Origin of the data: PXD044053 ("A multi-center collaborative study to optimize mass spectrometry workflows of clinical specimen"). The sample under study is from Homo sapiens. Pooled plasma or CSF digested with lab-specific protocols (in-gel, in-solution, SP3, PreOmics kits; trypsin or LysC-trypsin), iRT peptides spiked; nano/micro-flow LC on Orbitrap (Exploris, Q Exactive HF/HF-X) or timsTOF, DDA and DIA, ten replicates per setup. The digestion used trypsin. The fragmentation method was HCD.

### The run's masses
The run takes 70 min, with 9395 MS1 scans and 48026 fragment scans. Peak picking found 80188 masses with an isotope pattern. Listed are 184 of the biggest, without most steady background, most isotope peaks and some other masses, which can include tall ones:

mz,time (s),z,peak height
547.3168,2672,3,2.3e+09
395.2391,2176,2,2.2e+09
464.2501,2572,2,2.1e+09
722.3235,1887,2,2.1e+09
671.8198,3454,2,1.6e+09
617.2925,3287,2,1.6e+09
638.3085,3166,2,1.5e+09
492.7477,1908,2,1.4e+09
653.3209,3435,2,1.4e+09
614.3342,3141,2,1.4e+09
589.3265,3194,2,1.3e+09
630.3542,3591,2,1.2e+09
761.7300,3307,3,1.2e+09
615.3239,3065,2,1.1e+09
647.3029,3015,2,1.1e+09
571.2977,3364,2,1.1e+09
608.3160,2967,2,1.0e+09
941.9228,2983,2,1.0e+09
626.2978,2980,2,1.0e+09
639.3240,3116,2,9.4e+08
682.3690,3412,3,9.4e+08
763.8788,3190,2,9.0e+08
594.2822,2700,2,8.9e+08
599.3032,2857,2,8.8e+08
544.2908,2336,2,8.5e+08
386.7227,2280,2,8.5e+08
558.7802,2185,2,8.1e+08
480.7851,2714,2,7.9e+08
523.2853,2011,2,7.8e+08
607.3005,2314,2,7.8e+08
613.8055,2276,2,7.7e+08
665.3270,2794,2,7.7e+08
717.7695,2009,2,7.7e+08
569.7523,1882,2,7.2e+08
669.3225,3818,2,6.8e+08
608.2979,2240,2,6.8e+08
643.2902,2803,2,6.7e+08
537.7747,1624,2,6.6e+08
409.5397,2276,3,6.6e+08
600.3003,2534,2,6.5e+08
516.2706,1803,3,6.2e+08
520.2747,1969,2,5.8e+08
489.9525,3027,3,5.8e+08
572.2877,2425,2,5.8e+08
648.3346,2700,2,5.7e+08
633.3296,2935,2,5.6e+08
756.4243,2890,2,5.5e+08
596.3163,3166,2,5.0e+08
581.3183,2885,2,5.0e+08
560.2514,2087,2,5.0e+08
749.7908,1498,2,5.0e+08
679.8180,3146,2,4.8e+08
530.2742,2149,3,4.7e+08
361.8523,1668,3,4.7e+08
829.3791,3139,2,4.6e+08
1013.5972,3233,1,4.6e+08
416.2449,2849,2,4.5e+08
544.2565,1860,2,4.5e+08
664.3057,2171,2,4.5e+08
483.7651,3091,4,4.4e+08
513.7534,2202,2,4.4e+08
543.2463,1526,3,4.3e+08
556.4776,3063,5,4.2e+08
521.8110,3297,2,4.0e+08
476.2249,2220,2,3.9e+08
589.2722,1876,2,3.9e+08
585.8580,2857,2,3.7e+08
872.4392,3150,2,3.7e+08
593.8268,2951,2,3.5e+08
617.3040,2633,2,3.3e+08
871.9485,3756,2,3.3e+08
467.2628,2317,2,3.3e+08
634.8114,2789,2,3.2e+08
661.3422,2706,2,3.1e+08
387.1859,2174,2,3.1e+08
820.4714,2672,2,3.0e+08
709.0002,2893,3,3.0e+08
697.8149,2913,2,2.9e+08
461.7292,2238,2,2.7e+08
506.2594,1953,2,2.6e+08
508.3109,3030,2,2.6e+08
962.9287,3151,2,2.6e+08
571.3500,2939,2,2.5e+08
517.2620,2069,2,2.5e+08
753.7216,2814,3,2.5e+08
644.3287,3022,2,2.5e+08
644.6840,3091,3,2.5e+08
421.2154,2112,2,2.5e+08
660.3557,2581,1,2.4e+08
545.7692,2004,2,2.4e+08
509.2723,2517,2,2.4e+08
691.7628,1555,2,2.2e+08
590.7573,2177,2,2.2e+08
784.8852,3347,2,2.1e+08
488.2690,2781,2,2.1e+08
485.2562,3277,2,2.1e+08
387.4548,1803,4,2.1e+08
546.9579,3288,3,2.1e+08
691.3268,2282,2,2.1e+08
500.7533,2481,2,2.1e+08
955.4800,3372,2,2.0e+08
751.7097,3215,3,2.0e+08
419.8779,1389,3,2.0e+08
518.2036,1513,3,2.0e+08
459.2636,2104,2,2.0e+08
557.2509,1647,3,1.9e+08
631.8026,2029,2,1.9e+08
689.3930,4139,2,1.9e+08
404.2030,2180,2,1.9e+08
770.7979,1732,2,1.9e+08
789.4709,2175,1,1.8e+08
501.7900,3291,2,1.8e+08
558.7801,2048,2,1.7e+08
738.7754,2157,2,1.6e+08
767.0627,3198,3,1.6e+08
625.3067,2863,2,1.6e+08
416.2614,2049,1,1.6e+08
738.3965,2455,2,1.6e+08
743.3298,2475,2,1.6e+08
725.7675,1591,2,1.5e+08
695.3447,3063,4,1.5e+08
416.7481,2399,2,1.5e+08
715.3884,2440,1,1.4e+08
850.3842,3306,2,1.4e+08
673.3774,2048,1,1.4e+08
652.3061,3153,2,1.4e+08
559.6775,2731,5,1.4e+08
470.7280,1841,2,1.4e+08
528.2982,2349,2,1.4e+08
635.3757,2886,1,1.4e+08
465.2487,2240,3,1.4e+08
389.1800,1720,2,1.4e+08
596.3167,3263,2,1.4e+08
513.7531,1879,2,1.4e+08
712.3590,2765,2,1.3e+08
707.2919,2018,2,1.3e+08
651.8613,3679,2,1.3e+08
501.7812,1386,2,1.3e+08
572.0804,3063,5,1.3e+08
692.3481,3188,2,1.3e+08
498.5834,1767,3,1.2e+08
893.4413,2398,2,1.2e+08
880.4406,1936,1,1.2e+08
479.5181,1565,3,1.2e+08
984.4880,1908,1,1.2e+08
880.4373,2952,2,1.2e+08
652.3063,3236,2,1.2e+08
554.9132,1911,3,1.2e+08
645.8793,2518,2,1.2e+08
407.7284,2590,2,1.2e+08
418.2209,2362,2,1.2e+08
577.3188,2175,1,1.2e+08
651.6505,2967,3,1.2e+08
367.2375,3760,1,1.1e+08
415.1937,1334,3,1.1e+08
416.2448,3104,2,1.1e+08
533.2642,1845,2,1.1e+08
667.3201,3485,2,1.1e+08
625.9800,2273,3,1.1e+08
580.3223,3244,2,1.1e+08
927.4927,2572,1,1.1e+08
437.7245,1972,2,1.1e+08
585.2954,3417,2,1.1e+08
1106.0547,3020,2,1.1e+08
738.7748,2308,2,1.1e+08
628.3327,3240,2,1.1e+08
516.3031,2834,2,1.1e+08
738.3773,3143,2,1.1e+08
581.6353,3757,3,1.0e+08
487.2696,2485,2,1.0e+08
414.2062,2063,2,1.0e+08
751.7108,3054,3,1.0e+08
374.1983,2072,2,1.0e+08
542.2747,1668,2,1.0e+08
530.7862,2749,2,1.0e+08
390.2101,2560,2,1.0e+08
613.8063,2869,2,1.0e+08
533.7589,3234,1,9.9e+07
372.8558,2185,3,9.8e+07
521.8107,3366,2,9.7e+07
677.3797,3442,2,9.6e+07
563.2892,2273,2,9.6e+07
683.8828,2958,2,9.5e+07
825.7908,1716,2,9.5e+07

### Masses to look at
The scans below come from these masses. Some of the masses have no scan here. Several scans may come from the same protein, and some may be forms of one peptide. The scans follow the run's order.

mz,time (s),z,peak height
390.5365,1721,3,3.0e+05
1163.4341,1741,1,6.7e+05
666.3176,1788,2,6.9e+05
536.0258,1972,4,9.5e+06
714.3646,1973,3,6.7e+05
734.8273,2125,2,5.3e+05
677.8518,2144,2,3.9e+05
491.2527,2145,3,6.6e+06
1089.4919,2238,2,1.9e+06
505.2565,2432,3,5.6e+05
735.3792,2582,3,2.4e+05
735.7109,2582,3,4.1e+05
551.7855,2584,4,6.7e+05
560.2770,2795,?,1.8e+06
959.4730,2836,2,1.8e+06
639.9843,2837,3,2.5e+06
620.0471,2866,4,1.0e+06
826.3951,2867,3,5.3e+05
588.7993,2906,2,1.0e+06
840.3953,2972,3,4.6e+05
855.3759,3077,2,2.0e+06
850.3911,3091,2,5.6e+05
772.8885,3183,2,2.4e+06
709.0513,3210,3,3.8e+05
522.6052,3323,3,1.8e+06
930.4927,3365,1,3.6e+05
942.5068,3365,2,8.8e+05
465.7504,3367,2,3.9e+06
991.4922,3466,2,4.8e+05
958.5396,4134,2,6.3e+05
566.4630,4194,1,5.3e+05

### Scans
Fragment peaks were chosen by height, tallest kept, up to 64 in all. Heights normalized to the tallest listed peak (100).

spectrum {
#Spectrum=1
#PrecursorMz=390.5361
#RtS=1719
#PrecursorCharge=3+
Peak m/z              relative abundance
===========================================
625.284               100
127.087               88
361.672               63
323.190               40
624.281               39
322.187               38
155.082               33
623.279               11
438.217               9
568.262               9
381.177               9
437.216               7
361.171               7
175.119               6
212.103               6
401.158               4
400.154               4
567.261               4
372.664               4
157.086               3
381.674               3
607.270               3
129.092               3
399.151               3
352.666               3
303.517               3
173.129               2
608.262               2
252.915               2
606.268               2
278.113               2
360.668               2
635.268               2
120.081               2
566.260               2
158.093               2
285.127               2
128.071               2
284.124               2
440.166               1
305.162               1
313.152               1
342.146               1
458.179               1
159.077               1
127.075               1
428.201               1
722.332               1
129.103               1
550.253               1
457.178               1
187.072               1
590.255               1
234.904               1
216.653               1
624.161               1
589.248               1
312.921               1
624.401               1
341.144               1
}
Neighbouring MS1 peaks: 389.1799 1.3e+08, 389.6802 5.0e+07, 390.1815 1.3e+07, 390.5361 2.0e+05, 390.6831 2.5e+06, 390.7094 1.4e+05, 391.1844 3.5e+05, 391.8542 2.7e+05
Fragment annotation: {"120.08": "imm(F)", "129.10": "y1-H2O", "159.08": "a2", "187.07": "b2", "284.12": "b3", "313.15": "a4", "341.14": "b4", "550.25": "b6-H2O", "568.26": "b6", "608.26": "b7-NH3", "625.28": "b7"}
Top candidate: GEPGNIGFPGPK
ID confidence: 0.65
Not ruled out: something else (0.35)
Source protein: Collagen alpha-2(I) chain (COL1A2, P08123), if the peptide is right

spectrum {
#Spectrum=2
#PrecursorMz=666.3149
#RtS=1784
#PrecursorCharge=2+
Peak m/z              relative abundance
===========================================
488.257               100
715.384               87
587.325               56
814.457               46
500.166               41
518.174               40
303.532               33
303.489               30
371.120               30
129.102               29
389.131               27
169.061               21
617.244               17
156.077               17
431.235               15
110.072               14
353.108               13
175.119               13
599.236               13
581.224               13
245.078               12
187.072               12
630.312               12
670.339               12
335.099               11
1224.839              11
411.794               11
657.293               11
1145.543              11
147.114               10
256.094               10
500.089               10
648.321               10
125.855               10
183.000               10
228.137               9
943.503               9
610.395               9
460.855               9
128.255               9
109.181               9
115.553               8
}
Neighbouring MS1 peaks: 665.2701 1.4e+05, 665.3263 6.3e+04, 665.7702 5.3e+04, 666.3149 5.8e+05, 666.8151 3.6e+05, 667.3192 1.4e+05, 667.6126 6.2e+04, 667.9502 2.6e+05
Fragment annotation: {"169.06": "b2-H2O", "175.12": "y1", "187.07": "b2", "245.08": "DE internal", "256.09": "b3-H2O", "371.12": "b4-H2O", "389.13": "b4", "431.24": "y3", "488.26": "y4", "500.17": "b5-H2O", "518.17": "b5", "587.33": "y5", "599.24": "b6-H2O", "617.24": "b6", "715.38": "y6", "814.46": "y7", "943.50": "y8", "1145.54": "y10"}
Top candidate: [+42.0106]-SGSDEVQVGQQR
ID confidence: 0.90
Source protein: Complement C3 (C3, P01024)

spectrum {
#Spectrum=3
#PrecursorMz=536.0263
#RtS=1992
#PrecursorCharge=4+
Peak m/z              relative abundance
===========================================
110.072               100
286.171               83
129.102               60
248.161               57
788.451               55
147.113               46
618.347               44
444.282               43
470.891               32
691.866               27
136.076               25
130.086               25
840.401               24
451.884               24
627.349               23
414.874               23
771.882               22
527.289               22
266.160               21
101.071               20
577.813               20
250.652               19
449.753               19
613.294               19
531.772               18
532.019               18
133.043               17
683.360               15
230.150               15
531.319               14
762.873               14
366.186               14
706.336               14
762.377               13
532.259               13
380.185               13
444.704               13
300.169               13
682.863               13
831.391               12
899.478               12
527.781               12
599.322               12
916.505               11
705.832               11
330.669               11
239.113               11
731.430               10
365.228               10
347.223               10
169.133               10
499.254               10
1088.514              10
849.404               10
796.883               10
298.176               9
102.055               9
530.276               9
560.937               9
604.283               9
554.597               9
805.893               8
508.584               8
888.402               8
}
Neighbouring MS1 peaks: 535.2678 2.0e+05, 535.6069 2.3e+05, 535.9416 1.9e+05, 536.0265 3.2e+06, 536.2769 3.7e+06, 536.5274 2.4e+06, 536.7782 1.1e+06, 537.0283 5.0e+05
Fragment annotation: {"101.07": "imm(Q)", "102.06": "imm(E)", "110.07": "imm(H)", "129.10": "y1-H2O", "130.09": "y1-NH3", "133.04": "imm(C(cam))", "136.08": "imm(Y)", "147.11": "y1", "230.15": "y2-H2O", "239.11": "TH internal", "248.16": "y2", "266.16": "b2", "298.18": "PVT internal", "300.17": "b5++", "365.23": "b3", "380.19": "b6++", "444.28": "y4", "444.70": "b7++", "449.75": "y9-H2O++", "451.88": "b11+++", "470.89": "b12+++", "508.58": "b13+++", "527.29": "y10++", "531.32": "y5", "531.77": "precursor-NH3++++", "532.02": "precursor-NH3++++ M+1", "577.81": "y11++", "599.32": "b5", "604.28": "b10-H2O++", "613.29": "b10++", "618.35": "y6", "627.35": "y12++", "682.86": "y13-H2O++", "683.36": "y13-NH3++", "691.87": "y13++", "705.83": "b12++", "706.34": "b12++ M+1", "731.43": "y7", "762.38": "b13++", "762.87": "y14-H2O++", "771.88": "y14++", "788.45": "y8", "796.88": "b14-H2O++", "805.89": "b14++", "840.40": "b15-H2O++", "849.40": "b15++", "888.40": "b7", "899.48": "y9-NH3", "916.51": "y9", "1088.51": "b9"}
Top candidate: HKVYAC[+57.0215]EVTHQGLSSPVTK
ID confidence: 0.99
Source protein: Immunoglobulin kappa light chain (P0DOX7) (or a close relative)

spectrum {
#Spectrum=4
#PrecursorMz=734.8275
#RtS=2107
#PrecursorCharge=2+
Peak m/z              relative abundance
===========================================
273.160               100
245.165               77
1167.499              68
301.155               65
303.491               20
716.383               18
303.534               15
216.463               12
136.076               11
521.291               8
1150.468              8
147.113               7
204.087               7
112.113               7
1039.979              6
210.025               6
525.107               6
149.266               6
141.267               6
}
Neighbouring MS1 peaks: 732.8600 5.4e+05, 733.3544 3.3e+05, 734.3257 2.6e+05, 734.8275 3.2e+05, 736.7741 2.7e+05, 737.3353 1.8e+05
Fragment annotation: no assignments
Top candidate: no peptide assigned

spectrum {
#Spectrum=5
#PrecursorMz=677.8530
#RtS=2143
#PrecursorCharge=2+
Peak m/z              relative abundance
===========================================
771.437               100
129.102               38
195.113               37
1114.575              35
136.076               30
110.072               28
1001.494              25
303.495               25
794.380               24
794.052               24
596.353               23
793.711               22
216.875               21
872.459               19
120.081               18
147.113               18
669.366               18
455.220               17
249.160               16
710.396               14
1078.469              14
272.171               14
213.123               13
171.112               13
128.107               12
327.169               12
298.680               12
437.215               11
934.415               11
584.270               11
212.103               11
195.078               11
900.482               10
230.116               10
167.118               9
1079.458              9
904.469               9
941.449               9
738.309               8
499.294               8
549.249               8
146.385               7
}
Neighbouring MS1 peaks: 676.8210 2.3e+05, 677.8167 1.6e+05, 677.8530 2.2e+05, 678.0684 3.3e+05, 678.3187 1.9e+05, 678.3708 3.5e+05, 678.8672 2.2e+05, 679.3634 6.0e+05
Fragment annotation: {"128.11": "a1", "129.10": "y1-H2O", "147.11": "y1", "195.11": "b2-H2O", "212.10": "PGG internal", "213.12": "b2", "327.17": "b3", "437.22": "b4-H2O", "455.22": "b4", "584.27": "b5", "771.44": "y8", "900.48": "y9", "1078.47": "b11-NH3"}
Top candidate: [+42.0106]-LGNQEPGGQTALK
ID confidence: 0.35
Not ruled out: something else (0.65)
Source protein: Alpha-2-antiplasmin (SERPINF2, P08697), if the peptide is right

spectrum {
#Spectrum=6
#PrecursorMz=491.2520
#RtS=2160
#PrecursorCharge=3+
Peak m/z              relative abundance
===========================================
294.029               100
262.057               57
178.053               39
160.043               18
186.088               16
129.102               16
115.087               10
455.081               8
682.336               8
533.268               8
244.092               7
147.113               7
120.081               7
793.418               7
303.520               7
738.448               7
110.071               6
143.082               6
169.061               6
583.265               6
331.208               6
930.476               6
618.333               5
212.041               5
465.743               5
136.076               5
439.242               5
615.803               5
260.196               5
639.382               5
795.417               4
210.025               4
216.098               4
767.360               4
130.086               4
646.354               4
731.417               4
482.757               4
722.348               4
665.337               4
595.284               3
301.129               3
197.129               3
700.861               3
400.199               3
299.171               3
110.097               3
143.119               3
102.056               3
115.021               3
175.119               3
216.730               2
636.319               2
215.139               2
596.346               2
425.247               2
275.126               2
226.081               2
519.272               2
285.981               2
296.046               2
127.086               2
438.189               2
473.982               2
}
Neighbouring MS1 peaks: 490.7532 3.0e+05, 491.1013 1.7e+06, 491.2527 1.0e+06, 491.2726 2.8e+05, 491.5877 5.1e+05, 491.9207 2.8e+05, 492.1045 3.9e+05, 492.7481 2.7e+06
Fragment annotation: {"110.07": "imm(H)", "115.09": "a2", "120.08": "imm(F)", "136.08": "imm(Y)", "143.08": "b2", "175.12": "y1", "331.21": "y3", "465.74": "y8++", "533.27": "y5", "615.80": "y10++", "646.35": "y6", "665.34": "y11++", "700.86": "y12++", "793.42": "y7", "930.48": "y8"}
Top candidate: AAVYHHFISDGVR
ID confidence: 0.99
Source protein: Complement C3 (C3, P01024)

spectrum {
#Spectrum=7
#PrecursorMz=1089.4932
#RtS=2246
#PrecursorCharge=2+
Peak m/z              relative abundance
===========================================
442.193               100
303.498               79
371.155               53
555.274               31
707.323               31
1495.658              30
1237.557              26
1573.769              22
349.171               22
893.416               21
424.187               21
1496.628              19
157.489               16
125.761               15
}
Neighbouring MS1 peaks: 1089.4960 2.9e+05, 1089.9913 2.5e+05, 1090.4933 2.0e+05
Fragment annotation: {"349.17": "y3", "371.16": "b3", "424.19": "b4-H2O", "442.19": "b4", "555.27": "b5", "707.32": "y6", "893.42": "y8", "1237.56": "y11", "1495.66": "y14"}
Top candidate: [+42.0106]-VDNALQSGNSQESVTEQDSK
ID confidence: 0.40
Not ruled out: something else (0.60)
Source protein: Immunoglobulin kappa light chain (P0DOX7) (or a close relative), if the peptide is right

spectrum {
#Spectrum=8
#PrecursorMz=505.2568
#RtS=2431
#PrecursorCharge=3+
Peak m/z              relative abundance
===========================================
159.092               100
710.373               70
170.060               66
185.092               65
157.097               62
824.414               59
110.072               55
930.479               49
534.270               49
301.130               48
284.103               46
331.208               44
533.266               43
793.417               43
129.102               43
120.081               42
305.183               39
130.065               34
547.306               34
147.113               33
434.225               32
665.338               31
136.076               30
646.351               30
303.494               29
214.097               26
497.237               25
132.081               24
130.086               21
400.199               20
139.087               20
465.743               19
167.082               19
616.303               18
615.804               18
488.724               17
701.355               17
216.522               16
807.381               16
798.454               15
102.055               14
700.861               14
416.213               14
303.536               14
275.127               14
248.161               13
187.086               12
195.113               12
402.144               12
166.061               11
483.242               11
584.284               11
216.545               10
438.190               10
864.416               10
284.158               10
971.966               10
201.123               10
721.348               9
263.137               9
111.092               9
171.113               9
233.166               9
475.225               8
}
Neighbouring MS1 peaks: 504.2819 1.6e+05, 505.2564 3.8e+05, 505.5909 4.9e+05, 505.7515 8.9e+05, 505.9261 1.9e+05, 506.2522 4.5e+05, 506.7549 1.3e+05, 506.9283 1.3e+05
Against scan 6, this peptide measures about 42.01 Da heavier. The peaks in common include scan 6's y5, y6, y7, y8, y8++, y10++, y11++ and y12++. Moved by the same mass: that scan's b2 to 185.09.
Fragment annotation: {"110.07": "imm(H)", "120.08": "imm(F)", "136.08": "imm(Y)", "157.10": "a2", "167.08": "b2-H2O", "185.09": "b2", "284.16": "b3", "331.21": "y3", "400.20": "VYH internal", "438.19": "YHH internal", "465.74": "y8++", "533.27": "y5", "534.27": "y9++", "584.28": "b5", "615.80": "y10++", "616.30": "y10++ M+1", "646.35": "y6", "665.34": "y11++", "700.86": "y12++", "721.35": "b6", "793.42": "y7", "930.48": "y8"}
Top candidate: [+42.0106]-AAVYHHFISDGVR
ID confidence: 0.80
Not ruled out: something else (0.20)
Source protein: Complement C3 (C3, P01024), if the peptide is right

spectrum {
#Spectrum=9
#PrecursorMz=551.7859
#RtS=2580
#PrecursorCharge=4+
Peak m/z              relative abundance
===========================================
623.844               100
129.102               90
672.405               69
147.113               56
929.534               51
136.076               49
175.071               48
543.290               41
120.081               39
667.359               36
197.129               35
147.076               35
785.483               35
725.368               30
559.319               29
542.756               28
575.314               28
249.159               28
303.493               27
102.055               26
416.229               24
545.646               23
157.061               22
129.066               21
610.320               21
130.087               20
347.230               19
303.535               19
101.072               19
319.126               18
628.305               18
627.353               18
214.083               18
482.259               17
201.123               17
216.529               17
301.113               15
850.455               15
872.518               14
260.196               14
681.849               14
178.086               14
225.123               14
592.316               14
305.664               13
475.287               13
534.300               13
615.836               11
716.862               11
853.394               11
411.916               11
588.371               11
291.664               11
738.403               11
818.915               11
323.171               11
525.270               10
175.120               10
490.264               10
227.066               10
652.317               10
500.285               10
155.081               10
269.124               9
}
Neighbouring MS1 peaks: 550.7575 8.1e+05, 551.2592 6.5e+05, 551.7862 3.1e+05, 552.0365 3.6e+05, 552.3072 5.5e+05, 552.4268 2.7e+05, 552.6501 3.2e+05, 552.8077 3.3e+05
Fragment annotation: {"101.07": "imm(Q)", "102.06": "a1", "120.08": "imm(F)", "129.10": "y1-H2O", "130.09": "y1-NH3", "147.11": "y1", "225.12": "b2-H2O", "260.20": "y2", "269.12": "PGN internal", "305.66": "b5-H2O++", "347.23": "y3", "416.23": "y11+++", "475.29": "y4", "482.26": "b4-H2O", "575.31": "y10++", "588.37": "y5", "610.32": "b5-H2O", "623.84": "y11++", "667.36": "y12++", "850.46": "y7", "853.39": "b7-H2O"}
Top candidate: ELKEQQDSPGNKDFLQSLK
ID confidence: 0.99
Source protein: Alpha-2-antiplasmin (SERPINF2, P08697)

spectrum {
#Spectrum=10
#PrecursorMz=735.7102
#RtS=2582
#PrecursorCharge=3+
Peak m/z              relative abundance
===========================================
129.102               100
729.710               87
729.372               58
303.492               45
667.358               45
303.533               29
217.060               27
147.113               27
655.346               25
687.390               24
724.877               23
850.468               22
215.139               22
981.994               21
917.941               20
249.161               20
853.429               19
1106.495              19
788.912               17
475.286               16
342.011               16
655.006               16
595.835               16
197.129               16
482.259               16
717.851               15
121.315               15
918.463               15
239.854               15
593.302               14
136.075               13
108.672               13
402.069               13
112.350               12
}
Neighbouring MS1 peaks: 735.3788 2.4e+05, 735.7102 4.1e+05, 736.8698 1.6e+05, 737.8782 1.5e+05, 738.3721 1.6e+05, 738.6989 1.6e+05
Fragment annotation: {"129.10": "y1-H2O", "147.11": "y1", "215.14": "a2", "475.29": "y4", "482.26": "b4-H2O", "667.36": "y12++", "724.88": "y13++", "729.71": "precursor-H2O+++", "788.91": "y14++", "850.47": "y7", "853.43": "y15++", "917.94": "y16++", "981.99": "y17++"}
Top candidate: ELKEQ[+0.9840]QDSPGNKDFLQSLK
ID confidence: 0.45
Not ruled out: ELKEQQ[+0.9840]DSPGNKDFLQSLK (0.35); ELKEQQDSPGNKDFLQSLK isolated at M+1 (0.05)
Source protein: Alpha-2-antiplasmin (SERPINF2, P08697)

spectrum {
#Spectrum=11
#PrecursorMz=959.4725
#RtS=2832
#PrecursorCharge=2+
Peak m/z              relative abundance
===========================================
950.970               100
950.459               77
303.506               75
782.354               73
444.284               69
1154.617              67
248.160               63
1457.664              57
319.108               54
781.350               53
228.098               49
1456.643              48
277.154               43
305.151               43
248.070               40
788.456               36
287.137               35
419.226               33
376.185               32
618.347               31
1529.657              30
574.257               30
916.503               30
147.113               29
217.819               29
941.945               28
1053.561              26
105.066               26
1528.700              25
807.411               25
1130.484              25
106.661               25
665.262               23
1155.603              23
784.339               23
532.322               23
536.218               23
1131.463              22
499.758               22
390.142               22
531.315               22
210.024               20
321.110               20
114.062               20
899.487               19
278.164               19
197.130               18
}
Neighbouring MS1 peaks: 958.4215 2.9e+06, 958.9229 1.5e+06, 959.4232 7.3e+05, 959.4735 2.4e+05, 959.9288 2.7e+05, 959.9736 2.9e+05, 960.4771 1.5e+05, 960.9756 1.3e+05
Relative to scan 3, this peptide measures about 223.15 Da lighter. Recurring here: scan 3's y1, y2, y4, y5, y6, y8 and y9. Shifted by that mass: scan 3's b5 to 376.19 (b3 here), b7 to 665.26 (b5 here).
Fragment annotation: {"147.11": "y1", "197.13": "PV internal", "248.16": "y2", "277.15": "a2", "287.14": "b2-H2O", "305.15": "b2", "376.19": "b3", "444.28": "y4", "531.32": "y5", "536.22": "b4", "618.35": "y6", "665.26": "b5", "788.46": "y8", "807.41": "y15++", "899.49": "y9-NH3", "916.50": "y9", "950.46": "precursor-H2O++", "950.97": "precursor-NH3++", "1053.56": "y10", "1130.48": "b9", "1154.62": "y11", "1456.64": "b13-H2O", "1457.66": "b13-NH3"}
Top candidate: [+42.0106]-VYAC[+57.0215]EVTHQGLSSPVTK
ID confidence: 0.85
Not ruled out: something else (0.15)
Source protein: Immunoglobulin kappa light chain (P0DOX7) (or a close relative)

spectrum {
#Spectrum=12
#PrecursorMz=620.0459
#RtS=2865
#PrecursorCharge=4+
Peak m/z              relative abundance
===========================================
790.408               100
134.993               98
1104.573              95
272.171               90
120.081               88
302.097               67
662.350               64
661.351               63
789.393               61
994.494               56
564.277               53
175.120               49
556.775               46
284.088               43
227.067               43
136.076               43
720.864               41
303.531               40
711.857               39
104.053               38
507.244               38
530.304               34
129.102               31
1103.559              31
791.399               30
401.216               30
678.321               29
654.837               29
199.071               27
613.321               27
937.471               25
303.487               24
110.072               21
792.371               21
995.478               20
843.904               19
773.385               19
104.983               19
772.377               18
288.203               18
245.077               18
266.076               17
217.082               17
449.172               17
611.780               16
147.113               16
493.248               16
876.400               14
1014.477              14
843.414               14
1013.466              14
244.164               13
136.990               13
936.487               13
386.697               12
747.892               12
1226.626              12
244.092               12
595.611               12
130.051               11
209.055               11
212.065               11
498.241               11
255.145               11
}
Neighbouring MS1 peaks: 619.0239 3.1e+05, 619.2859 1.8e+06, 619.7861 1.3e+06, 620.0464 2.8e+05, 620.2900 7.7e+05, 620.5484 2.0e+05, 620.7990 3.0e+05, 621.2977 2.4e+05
Fragment annotation: {"104.05": "imm(M)", "110.07": "imm(H)", "120.08": "imm(F)", "136.08": "imm(Y)", "175.12": "y1", "227.07": "b2-NH3", "244.09": "b2", "255.15": "y2-NH3", "272.17": "y2", "401.22": "y3", "498.24": "b8-H2O++", "507.24": "b8++", "556.78": "b9++", "564.28": "y4", "613.32": "b10++", "654.84": "b11-H2O++", "678.32": "y5", "711.86": "b12-H2O++", "720.86": "b12++", "792.37": "y6", "843.41": "b14++", "995.48": "b8-H2O", "1013.47": "b8", "1014.48": "b8 M+1"}
Top candidate: DQTIRFDHVITNMNNNYEPR
ID confidence: 0.99
Source protein: Complement C1q subcomponent subunit B (C1QB, P02746)

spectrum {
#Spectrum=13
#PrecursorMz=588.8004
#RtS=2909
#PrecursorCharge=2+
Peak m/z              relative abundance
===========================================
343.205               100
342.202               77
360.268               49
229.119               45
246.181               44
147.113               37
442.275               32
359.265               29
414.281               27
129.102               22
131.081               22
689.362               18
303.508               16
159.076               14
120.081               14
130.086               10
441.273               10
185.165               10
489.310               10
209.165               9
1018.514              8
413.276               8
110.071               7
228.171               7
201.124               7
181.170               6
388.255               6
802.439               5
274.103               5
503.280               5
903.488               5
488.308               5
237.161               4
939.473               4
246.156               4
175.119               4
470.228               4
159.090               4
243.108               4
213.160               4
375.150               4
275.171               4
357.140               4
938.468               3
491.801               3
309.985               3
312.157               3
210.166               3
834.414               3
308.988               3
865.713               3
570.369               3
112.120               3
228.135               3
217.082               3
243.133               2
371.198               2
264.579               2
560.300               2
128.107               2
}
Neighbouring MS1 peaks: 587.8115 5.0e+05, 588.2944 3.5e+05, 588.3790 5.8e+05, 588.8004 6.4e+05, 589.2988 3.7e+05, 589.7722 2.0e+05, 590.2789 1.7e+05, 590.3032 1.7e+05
Fragment annotation: {"129.10": "y1-H2O", "130.09": "y1-NH3", "131.08": "a2", "147.11": "y1", "159.08": "b2", "159.09": "imm(W)", "274.10": "b3", "275.17": "y2", "357.14": "b4-H2O", "375.15": "b4", "388.26": "y3", "470.23": "b5-H2O", "503.28": "y4", "689.36": "y5", "802.44": "y6", "903.49": "y7", "1018.51": "y8"}
Top candidate: SADTLWDIQK
ID confidence: 0.99
Source protein: L-lactate dehydrogenase B chain (LDHB, P07195)

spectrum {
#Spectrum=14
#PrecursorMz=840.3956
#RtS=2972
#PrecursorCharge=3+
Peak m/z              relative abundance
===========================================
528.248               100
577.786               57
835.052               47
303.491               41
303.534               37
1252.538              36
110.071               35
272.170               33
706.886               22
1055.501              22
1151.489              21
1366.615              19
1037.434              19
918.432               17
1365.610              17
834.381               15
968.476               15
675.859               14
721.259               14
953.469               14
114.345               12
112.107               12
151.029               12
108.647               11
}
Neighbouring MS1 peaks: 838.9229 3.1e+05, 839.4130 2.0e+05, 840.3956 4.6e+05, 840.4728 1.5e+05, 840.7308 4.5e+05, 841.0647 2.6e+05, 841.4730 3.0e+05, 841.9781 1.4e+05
Fragment annotation: {"110.07": "imm(H)", "272.17": "y2", "528.25": "b8++", "577.79": "b9++", "834.38": "precursor-H2O+++", "918.43": "b7", "1037.43": "y8", "1055.50": "b8", "1151.49": "y9", "1252.54": "y10", "1365.61": "y11", "1366.62": "y11 M+1"}
Top candidate: [+42.0106]-DQTIRFDHVITNMNNNYEPR
ID confidence: 0.30
Not ruled out: something else (0.70)
Source protein: Complement C1q subcomponent subunit B (C1QB, P02746), if the peptide is right

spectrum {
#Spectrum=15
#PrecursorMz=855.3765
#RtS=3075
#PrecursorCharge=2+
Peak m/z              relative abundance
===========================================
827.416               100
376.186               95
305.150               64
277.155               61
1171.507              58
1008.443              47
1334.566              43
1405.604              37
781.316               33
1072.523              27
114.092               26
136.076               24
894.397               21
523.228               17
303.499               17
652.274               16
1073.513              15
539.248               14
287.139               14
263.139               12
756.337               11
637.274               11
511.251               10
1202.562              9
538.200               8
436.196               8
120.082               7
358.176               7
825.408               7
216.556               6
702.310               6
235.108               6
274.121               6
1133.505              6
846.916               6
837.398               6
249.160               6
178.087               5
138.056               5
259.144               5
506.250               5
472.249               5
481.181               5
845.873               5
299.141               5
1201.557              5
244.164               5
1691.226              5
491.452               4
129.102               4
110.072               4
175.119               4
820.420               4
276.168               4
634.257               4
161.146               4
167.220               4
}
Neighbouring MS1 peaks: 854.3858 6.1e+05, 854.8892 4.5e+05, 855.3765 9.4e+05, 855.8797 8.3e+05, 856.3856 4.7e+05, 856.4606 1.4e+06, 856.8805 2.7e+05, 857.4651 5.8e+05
Fragment annotation: {"114.09": "a1", "136.08": "imm(Y)", "175.12": "y1", "235.11": "YA internal", "259.14": "y2-NH3", "276.17": "y2", "277.16": "a2", "287.14": "b2-H2O", "305.15": "b2", "358.18": "b3-H2O", "376.19": "b3", "436.20": "y3", "511.25": "a4", "523.23": "y4", "539.25": "b4", "634.26": "y5-H2O", "652.27": "y5", "702.31": "b5", "781.32": "y6", "894.40": "y7", "1008.44": "y8", "1171.51": "y9", "1334.57": "y10", "1405.60": "y11"}
Top candidate: [+42.0106]-VYAYYNLEESC[+57.0215]TR
ID confidence: 0.80
Not ruled out: something else (0.20)
Source protein: Complement C3 (C3, P01024), if the peptide is right

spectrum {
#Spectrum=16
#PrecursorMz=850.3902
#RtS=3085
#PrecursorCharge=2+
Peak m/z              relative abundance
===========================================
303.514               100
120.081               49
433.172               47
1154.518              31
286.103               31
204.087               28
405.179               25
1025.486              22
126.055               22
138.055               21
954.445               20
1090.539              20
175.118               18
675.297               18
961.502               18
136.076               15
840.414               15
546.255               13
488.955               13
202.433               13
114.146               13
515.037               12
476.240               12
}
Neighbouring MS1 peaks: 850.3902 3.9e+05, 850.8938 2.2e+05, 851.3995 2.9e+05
Fragment annotation: {"120.08": "imm(F)", "136.08": "imm(Y)", "175.12": "y1", "286.10": "b3", "405.18": "a4", "433.17": "b4", "546.26": "b5", "675.30": "b6", "954.45": "y7", "1025.49": "y8", "1154.52": "y9"}
Top candidate: [+42.0106]-AGDFLEANYM[+15.9949]NLQR
ID confidence: 0.90
Source protein: Complement C3 (C3, P01024)

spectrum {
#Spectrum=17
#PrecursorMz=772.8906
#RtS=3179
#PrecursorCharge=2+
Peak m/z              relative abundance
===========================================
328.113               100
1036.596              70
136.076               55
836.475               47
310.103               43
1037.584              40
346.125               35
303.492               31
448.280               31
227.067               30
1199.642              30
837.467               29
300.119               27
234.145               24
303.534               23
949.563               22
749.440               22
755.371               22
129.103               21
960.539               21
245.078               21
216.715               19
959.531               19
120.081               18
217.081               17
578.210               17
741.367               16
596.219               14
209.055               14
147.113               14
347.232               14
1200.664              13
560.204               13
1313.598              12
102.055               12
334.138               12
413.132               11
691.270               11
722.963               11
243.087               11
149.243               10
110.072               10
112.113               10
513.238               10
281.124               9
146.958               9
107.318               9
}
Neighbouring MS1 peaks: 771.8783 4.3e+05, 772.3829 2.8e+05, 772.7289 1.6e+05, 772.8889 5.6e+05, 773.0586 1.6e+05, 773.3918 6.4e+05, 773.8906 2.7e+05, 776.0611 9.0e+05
Fragment annotation: {"129.10": "y1-H2O", "136.08": "imm(Y)", "147.11": "y1", "217.08": "a2", "227.07": "b2-H2O", "234.15": "y2", "245.08": "b2", "328.11": "b3-H2O", "346.13": "b3", "347.23": "y3", "448.28": "y4", "578.21": "b5-H2O", "596.22": "b5", "749.44": "y7", "836.48": "y8", "949.56": "y9", "1036.60": "y10", "1199.64": "y11"}
Top candidate: [+42.0106]-DSTYSLSSTLTLSK
ID confidence: 0.85
Not ruled out: something else (0.15)
Source protein: Immunoglobulin kappa light chain (P0DOX7) (or a close relative)

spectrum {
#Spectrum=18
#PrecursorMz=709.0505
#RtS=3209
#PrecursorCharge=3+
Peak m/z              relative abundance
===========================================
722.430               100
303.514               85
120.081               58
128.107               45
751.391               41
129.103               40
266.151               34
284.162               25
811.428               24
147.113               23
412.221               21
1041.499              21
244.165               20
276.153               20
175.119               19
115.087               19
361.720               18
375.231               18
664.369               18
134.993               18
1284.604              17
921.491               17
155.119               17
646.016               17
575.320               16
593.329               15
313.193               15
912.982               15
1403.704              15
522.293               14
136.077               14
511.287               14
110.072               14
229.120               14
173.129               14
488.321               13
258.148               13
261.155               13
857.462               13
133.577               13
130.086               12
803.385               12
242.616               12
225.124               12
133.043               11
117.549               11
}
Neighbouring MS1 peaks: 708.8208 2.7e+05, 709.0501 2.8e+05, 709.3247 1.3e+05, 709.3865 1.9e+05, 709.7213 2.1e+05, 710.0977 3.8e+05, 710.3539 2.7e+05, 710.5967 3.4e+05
Fragment annotation: {"110.07": "imm(H)", "128.11": "a1", "133.04": "imm(C(cam))", "175.12": "y1", "266.15": "b2-H2O", "284.16": "b2", "313.19": "y5++", "361.72": "y6++", "375.23": "y3", "412.22": "b3", "488.32": "y4", "511.29": "b4", "575.32": "y10++", "722.43": "y6", "751.39": "y14++", "857.46": "y16++", "912.98": "y17-NH3++", "921.49": "y17++", "1403.70": "b13"}
Top candidate: [+42.0106]-LQQVLHAGSGPC[+57.0215]LPHLLSR
ID confidence: 0.80
Not ruled out: something else (0.20)
Source protein: Alpha-2-antiplasmin (SERPINF2, P08697), if the peptide is right

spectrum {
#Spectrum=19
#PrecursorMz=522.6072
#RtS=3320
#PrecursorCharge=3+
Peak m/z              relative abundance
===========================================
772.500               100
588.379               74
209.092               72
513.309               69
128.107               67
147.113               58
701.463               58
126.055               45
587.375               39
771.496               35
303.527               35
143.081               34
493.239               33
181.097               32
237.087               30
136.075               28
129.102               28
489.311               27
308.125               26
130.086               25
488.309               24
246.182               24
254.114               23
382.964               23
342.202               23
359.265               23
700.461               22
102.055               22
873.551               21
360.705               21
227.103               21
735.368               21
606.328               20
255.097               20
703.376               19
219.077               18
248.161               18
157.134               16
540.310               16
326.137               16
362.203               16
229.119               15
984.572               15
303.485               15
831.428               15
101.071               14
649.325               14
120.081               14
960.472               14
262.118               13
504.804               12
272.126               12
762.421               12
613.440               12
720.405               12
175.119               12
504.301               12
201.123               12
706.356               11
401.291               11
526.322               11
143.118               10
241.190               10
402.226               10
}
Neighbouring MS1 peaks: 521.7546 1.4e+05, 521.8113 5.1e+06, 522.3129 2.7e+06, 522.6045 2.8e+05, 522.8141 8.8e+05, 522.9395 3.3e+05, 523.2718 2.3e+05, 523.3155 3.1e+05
Fragment annotation: no assignments
Top candidate: no peptide assigned

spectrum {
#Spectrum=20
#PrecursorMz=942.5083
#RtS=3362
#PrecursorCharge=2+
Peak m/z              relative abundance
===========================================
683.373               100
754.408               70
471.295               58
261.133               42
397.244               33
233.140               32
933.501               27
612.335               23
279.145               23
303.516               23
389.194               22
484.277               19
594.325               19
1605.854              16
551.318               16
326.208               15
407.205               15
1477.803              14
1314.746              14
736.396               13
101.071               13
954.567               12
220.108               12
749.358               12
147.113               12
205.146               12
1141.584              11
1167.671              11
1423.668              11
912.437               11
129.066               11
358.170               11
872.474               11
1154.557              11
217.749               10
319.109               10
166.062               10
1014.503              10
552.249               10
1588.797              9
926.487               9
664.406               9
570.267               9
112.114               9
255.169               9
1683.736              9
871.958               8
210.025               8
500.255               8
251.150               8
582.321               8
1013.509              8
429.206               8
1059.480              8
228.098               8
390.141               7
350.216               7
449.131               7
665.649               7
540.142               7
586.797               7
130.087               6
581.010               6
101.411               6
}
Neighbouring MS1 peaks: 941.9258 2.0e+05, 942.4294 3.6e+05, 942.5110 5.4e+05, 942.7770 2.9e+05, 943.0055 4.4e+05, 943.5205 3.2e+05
Fragment annotation: {"101.07": "imm(Q)", "130.09": "y1-NH3", "147.11": "y1", "251.15": "a2", "261.13": "b2-H2O", "279.15": "b2", "389.19": "b3-H2O", "407.21": "b3", "471.30": "y5", "484.28": "ELIQ internal", "552.25": "b4-H2O", "570.27": "b4", "582.32": "y6-NH3", "586.80": "b9++", "871.96": "y15++", "912.44": "b7-H2O", "933.50": "precursor-H2O++", "954.57": "y9", "1059.48": "b8", "1154.56": "b9-H2O", "1167.67": "y11", "1314.75": "y12", "1477.80": "y13", "1605.85": "y14"}
Top candidate: [+42.0106]-VHQYFNVELIQPGAVK
ID confidence: 0.80
Not ruled out: something else (0.20)
Source protein: Complement C3 (C3, P01024), if the peptide is right

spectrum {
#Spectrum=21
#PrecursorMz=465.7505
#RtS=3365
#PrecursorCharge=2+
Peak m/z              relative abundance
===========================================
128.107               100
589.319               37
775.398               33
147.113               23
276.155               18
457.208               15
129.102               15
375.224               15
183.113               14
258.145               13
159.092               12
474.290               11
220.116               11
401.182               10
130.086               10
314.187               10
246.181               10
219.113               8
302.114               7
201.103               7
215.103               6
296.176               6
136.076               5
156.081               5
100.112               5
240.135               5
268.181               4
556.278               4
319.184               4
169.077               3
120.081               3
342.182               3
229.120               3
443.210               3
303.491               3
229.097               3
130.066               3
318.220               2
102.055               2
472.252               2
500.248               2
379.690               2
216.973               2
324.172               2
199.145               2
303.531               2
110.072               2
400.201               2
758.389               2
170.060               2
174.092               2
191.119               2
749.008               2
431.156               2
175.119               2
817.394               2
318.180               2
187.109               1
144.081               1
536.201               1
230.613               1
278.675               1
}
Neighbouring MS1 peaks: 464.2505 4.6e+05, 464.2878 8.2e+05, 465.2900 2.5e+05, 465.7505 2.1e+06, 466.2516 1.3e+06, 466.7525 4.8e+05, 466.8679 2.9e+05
Fragment annotation: {"102.06": "imm(E)", "128.11": "a1", "129.10": "y1-H2O", "130.09": "y1-NH3", "147.11": "y1", "159.09": "imm(W)", "187.11": "DV-CO internal", "199.15": "VV internal", "215.10": "DV internal", "229.12": "VE internal", "258.15": "y2-H2O", "276.16": "y2", "302.11": "WD internal", "314.19": "a2", "324.17": "b2-H2O", "342.18": "b2", "375.22": "y3", "379.69": "y6-NH3++", "401.18": "WDV internal", "443.21": "DVVE internal", "457.21": "b3", "474.29": "y4", "500.25": "WDVV internal", "556.28": "b4", "589.32": "y5", "775.40": "y6"}
Top candidate: [+42.0106]-IWDVVEK
ID confidence: 0.90
Source protein: Complement C3 (C3, P01024)

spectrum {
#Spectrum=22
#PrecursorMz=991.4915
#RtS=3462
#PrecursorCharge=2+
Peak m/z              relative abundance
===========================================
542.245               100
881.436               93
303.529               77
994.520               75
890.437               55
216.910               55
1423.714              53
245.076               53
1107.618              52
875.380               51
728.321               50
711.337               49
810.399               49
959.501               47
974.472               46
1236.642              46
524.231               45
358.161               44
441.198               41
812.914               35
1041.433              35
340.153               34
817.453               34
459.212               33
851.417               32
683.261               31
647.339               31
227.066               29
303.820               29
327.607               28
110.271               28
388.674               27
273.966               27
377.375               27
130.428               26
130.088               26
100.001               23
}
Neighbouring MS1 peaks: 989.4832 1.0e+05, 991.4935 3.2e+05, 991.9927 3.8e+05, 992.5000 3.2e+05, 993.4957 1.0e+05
Fragment annotation: {"130.09": "y1-NH3", "227.07": "b2-H2O", "245.08": "b2", "340.15": "b3-H2O", "358.16": "b3", "441.20": "b4-H2O", "459.21": "b4", "542.25": "b5-H2O", "647.34": "y6-CH4SO", "711.34": "y6", "728.32": "b6-H2O", "810.40": "y7", "812.91": "y14++", "875.38": "b7", "881.44": "y8", "994.52": "y9", "1107.62": "y10", "1236.64": "y11"}
Top candidate: [+42.0106]-DSITTWEILAVSM[+15.9949]SDKK
ID confidence: 0.90
Source protein: Complement C3 (C3, P01024)

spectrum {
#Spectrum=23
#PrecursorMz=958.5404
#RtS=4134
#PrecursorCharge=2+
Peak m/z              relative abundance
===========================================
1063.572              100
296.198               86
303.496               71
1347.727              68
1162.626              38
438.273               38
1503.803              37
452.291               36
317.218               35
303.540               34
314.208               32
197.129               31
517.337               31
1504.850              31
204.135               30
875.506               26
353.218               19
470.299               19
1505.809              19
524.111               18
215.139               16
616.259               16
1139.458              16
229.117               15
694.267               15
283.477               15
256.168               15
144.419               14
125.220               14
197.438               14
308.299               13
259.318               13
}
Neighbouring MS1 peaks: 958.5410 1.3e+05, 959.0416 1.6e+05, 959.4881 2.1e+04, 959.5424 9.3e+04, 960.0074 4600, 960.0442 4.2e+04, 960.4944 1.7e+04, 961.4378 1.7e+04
Fragment annotation: {"197.13": "b2-H2O", "204.14": "y2", "215.14": "b2", "256.17": "VVG internal", "296.20": "b3-H2O", "314.21": "b3", "317.22": "y3", "452.29": "b5-H2O", "470.30": "b5", "517.34": "y5", "875.51": "y9", "1063.57": "y11", "1162.63": "y12", "1347.73": "y14", "1503.80": "y16"}
Top candidate: ITVVGVGQVGMACAISILGK
ID confidence: 0.99
Source protein: L-lactate dehydrogenase B chain (LDHB, P07195)

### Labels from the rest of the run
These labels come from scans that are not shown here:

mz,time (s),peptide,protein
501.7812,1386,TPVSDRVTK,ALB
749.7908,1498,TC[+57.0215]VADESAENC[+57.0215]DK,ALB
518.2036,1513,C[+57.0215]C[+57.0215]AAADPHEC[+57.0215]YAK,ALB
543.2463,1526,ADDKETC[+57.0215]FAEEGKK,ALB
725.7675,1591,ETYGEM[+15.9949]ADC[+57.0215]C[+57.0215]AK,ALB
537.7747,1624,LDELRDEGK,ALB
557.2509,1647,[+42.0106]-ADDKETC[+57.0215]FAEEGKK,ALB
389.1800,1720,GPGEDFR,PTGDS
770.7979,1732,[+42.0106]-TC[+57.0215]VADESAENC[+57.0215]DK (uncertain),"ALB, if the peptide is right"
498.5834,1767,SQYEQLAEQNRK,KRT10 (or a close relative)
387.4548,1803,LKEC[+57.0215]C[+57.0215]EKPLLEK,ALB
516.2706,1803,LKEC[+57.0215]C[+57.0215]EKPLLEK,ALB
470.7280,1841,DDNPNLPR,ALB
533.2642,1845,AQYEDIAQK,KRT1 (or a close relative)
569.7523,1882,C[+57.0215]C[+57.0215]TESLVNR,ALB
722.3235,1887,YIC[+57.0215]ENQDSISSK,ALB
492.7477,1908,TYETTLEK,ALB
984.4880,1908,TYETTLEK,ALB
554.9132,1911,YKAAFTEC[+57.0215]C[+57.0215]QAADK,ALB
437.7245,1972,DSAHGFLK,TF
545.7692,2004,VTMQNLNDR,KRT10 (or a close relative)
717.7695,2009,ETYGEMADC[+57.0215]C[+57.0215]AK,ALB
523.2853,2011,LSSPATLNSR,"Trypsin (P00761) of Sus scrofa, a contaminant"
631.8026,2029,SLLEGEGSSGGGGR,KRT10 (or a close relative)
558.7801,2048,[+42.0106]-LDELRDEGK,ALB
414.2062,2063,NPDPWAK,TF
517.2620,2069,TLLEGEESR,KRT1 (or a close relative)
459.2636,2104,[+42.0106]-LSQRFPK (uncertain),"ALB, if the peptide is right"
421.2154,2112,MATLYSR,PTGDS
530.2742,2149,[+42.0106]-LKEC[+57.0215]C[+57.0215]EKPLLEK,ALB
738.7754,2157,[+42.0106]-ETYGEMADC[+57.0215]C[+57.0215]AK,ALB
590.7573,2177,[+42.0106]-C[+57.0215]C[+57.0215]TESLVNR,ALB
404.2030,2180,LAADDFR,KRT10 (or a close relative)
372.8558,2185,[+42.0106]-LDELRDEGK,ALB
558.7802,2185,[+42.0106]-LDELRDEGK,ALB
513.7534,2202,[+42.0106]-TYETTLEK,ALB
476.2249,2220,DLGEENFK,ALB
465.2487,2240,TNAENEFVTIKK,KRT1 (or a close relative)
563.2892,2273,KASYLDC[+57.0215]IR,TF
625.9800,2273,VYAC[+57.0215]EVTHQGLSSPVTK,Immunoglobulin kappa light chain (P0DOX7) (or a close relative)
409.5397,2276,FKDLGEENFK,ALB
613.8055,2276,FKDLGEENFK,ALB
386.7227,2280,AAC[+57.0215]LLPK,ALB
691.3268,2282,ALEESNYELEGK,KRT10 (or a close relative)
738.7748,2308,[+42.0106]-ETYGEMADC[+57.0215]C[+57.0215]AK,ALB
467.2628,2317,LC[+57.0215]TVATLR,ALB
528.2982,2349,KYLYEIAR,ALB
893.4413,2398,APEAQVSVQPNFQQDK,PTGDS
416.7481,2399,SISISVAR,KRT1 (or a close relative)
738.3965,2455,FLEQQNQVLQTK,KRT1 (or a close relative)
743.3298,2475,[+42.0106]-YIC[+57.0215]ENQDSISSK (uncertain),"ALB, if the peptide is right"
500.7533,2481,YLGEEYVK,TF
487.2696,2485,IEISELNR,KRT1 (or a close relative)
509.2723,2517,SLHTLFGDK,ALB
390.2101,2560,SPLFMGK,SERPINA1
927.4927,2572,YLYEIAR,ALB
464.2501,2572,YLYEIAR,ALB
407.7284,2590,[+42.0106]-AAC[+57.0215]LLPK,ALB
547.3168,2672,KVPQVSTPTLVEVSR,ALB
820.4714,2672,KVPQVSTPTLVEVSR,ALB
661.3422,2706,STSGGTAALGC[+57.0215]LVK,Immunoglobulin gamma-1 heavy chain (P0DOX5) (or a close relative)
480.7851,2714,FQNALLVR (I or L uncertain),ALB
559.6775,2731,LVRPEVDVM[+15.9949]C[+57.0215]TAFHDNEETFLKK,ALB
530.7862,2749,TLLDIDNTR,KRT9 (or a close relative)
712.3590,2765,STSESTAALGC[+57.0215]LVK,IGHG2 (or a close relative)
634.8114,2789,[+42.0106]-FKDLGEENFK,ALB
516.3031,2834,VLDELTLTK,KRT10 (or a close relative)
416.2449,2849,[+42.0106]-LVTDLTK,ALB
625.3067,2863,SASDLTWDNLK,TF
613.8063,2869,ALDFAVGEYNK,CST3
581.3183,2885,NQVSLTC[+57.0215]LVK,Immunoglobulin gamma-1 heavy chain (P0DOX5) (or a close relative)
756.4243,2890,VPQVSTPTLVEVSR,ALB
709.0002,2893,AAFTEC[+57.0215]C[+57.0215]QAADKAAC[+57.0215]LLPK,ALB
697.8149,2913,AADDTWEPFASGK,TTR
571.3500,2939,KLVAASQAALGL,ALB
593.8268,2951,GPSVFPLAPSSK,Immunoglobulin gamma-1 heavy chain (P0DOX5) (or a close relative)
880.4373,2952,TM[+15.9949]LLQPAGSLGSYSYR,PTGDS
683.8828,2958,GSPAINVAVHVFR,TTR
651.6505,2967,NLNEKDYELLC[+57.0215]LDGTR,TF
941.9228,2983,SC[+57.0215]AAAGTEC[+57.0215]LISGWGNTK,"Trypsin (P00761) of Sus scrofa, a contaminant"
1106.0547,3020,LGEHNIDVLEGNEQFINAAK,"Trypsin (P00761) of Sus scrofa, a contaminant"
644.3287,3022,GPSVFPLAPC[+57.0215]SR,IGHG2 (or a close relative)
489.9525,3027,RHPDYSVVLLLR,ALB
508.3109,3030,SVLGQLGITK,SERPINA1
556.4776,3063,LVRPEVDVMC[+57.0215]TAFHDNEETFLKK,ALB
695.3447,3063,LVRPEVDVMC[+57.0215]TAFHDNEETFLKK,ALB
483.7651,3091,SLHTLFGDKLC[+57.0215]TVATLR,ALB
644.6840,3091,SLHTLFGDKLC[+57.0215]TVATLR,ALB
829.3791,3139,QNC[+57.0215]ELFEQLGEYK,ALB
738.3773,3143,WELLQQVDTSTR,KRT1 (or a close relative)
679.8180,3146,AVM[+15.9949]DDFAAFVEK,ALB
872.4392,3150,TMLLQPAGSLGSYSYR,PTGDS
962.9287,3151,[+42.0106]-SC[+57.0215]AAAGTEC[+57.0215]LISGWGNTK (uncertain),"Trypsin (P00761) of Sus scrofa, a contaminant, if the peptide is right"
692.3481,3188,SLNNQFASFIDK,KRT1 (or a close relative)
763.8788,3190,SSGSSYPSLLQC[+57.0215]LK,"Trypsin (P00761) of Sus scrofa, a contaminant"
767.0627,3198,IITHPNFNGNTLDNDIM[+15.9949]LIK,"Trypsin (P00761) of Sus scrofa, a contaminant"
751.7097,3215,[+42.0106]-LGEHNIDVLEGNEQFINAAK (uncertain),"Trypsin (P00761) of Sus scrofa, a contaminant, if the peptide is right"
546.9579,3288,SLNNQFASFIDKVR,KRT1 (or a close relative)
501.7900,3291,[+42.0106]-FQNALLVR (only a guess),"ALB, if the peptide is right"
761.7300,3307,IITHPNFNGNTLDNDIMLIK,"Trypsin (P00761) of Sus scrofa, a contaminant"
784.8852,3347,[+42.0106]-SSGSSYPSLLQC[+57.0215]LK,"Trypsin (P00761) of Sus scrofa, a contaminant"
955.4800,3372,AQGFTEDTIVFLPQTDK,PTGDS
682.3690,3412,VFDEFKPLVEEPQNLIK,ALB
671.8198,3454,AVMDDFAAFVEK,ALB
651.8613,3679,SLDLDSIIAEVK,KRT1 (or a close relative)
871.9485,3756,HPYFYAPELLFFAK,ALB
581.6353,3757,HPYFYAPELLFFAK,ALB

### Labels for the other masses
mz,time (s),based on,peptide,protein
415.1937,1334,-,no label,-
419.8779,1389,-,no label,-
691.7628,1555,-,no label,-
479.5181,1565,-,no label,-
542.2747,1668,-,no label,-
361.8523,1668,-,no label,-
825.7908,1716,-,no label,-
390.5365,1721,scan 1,GEPGNIGFPGPK (uncertain),"COL1A2, if the peptide is right"
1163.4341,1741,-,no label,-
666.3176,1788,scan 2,[+42.0106]-SGSDEVQVGQQR,C3
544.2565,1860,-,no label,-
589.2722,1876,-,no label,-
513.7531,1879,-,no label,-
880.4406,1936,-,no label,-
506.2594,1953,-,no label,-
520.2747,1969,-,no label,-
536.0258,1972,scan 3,HKVYAC[+57.0215]EVTHQGLSSPVTK,Immunoglobulin kappa light chain (P0DOX7) (or a close relative)
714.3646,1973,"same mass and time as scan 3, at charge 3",HKVYAC[+57.0215]EVTHQGLSSPVTK,Immunoglobulin kappa light chain (P0DOX7) (or a close relative)
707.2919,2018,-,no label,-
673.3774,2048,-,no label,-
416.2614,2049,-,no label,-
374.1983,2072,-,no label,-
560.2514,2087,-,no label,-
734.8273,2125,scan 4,no label,-
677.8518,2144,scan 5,[+42.0106]-LGNQEPGGQTALK (only a guess),"SERPINF2, if the peptide is right"
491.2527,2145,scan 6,AAVYHHFISDGVR,C3
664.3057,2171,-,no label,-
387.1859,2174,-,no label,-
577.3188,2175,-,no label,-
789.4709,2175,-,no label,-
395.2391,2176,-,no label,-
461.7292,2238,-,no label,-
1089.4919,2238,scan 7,[+42.0106]-VDNALQSGNSQESVTEQDSK (only a guess),"Immunoglobulin kappa light chain (P0DOX7) (or a close relative), if the peptide is right"
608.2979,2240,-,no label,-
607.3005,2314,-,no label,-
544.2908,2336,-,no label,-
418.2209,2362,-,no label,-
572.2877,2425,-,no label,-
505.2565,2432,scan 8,[+42.0106]-AAVYHHFISDGVR (uncertain),"C3, if the peptide is right"
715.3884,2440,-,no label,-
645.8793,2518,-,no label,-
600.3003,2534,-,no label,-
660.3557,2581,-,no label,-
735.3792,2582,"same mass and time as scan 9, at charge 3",ELKEQQDSPGNKDFLQSLK,SERPINF2
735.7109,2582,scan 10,ELKEQ[+0.9840]QDSPGNKDFLQSLK (modification uncertain),SERPINF2
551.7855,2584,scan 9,ELKEQQDSPGNKDFLQSLK,SERPINF2
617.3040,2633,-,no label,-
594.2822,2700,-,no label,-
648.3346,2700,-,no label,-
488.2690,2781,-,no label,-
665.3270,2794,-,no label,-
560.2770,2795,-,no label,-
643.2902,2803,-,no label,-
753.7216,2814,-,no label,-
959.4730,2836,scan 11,[+42.0106]-VYAC[+57.0215]EVTHQGLSSPVTK,Immunoglobulin kappa light chain (P0DOX7) (or a close relative)
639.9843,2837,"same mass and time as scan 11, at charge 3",[+42.0106]-VYAC[+57.0215]EVTHQGLSSPVTK,Immunoglobulin kappa light chain (P0DOX7) (or a close relative)
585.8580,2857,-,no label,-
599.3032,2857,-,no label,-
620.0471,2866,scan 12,DQTIRFDHVITNMNNNYEPR,C1QB
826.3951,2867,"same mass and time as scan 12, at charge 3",DQTIRFDHVITNMNNNYEPR,C1QB
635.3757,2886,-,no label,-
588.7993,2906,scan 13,SADTLWDIQK,LDHB
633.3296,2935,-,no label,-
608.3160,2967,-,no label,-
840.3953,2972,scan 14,[+42.0106]-DQTIRFDHVITNMNNNYEPR (only a guess),"C1QB, if the peptide is right"
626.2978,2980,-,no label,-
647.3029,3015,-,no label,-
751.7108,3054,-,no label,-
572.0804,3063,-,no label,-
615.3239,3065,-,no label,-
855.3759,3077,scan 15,[+42.0106]-VYAYYNLEESC[+57.0215]TR (uncertain),"C3, if the peptide is right"
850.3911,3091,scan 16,[+42.0106]-AGDFLEANYM[+15.9949]NLQR,C3
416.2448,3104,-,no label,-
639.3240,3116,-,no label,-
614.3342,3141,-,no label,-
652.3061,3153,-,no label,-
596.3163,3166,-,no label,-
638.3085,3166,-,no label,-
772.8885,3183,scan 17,[+42.0106]-DSTYSLSSTLTLSK,Immunoglobulin kappa light chain (P0DOX7) (or a close relative)
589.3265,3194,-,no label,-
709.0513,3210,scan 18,[+42.0106]-LQQVLHAGSGPC[+57.0215]LPHLLSR (uncertain),"SERPINF2, if the peptide is right"
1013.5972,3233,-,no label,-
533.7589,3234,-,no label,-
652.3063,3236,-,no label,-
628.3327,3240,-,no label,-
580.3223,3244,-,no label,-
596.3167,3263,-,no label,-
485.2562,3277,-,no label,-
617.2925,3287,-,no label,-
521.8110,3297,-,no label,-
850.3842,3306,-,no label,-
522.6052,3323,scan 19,no label,-
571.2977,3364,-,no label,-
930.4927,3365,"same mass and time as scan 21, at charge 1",[+42.0106]-IWDVVEK,C3
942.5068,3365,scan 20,[+42.0106]-VHQYFNVELIQPGAVK (uncertain),"C3, if the peptide is right"
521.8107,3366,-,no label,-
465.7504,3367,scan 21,[+42.0106]-IWDVVEK,C3
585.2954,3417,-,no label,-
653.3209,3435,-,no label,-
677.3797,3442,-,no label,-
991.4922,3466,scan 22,[+42.0106]-DSITTWEILAVSM[+15.9949]SDKK,C3
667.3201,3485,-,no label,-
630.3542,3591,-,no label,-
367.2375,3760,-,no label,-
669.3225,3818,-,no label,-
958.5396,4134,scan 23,ITVVGVGQVGMACAISILGK,LDHB
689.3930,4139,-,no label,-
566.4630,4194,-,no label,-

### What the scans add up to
- Scans 2, 6, 16, 21 and 22: 5 peptides of Complement C3 (C3, P01024). These scans cover residues 616-622, 797-813, 914-926, 1172-1185 and 1571-1582 of its 1663 residues. Scans 8, 15 and 20 may belong here too.
- Scans 3, 11 and 17: 3 peptides of Immunoglobulin kappa light chain (P0DOX7). These scans cover residues 170-183 and 189-207 of its 214 residues. Each could also come from a close relative. Scan 7 may belong here too.
- Scans 13 and 23: 2 peptides of L-lactate dehydrogenase B chain (LDHB, P07195). These scans cover residues 24-43 and 320-329 of its 334 residues.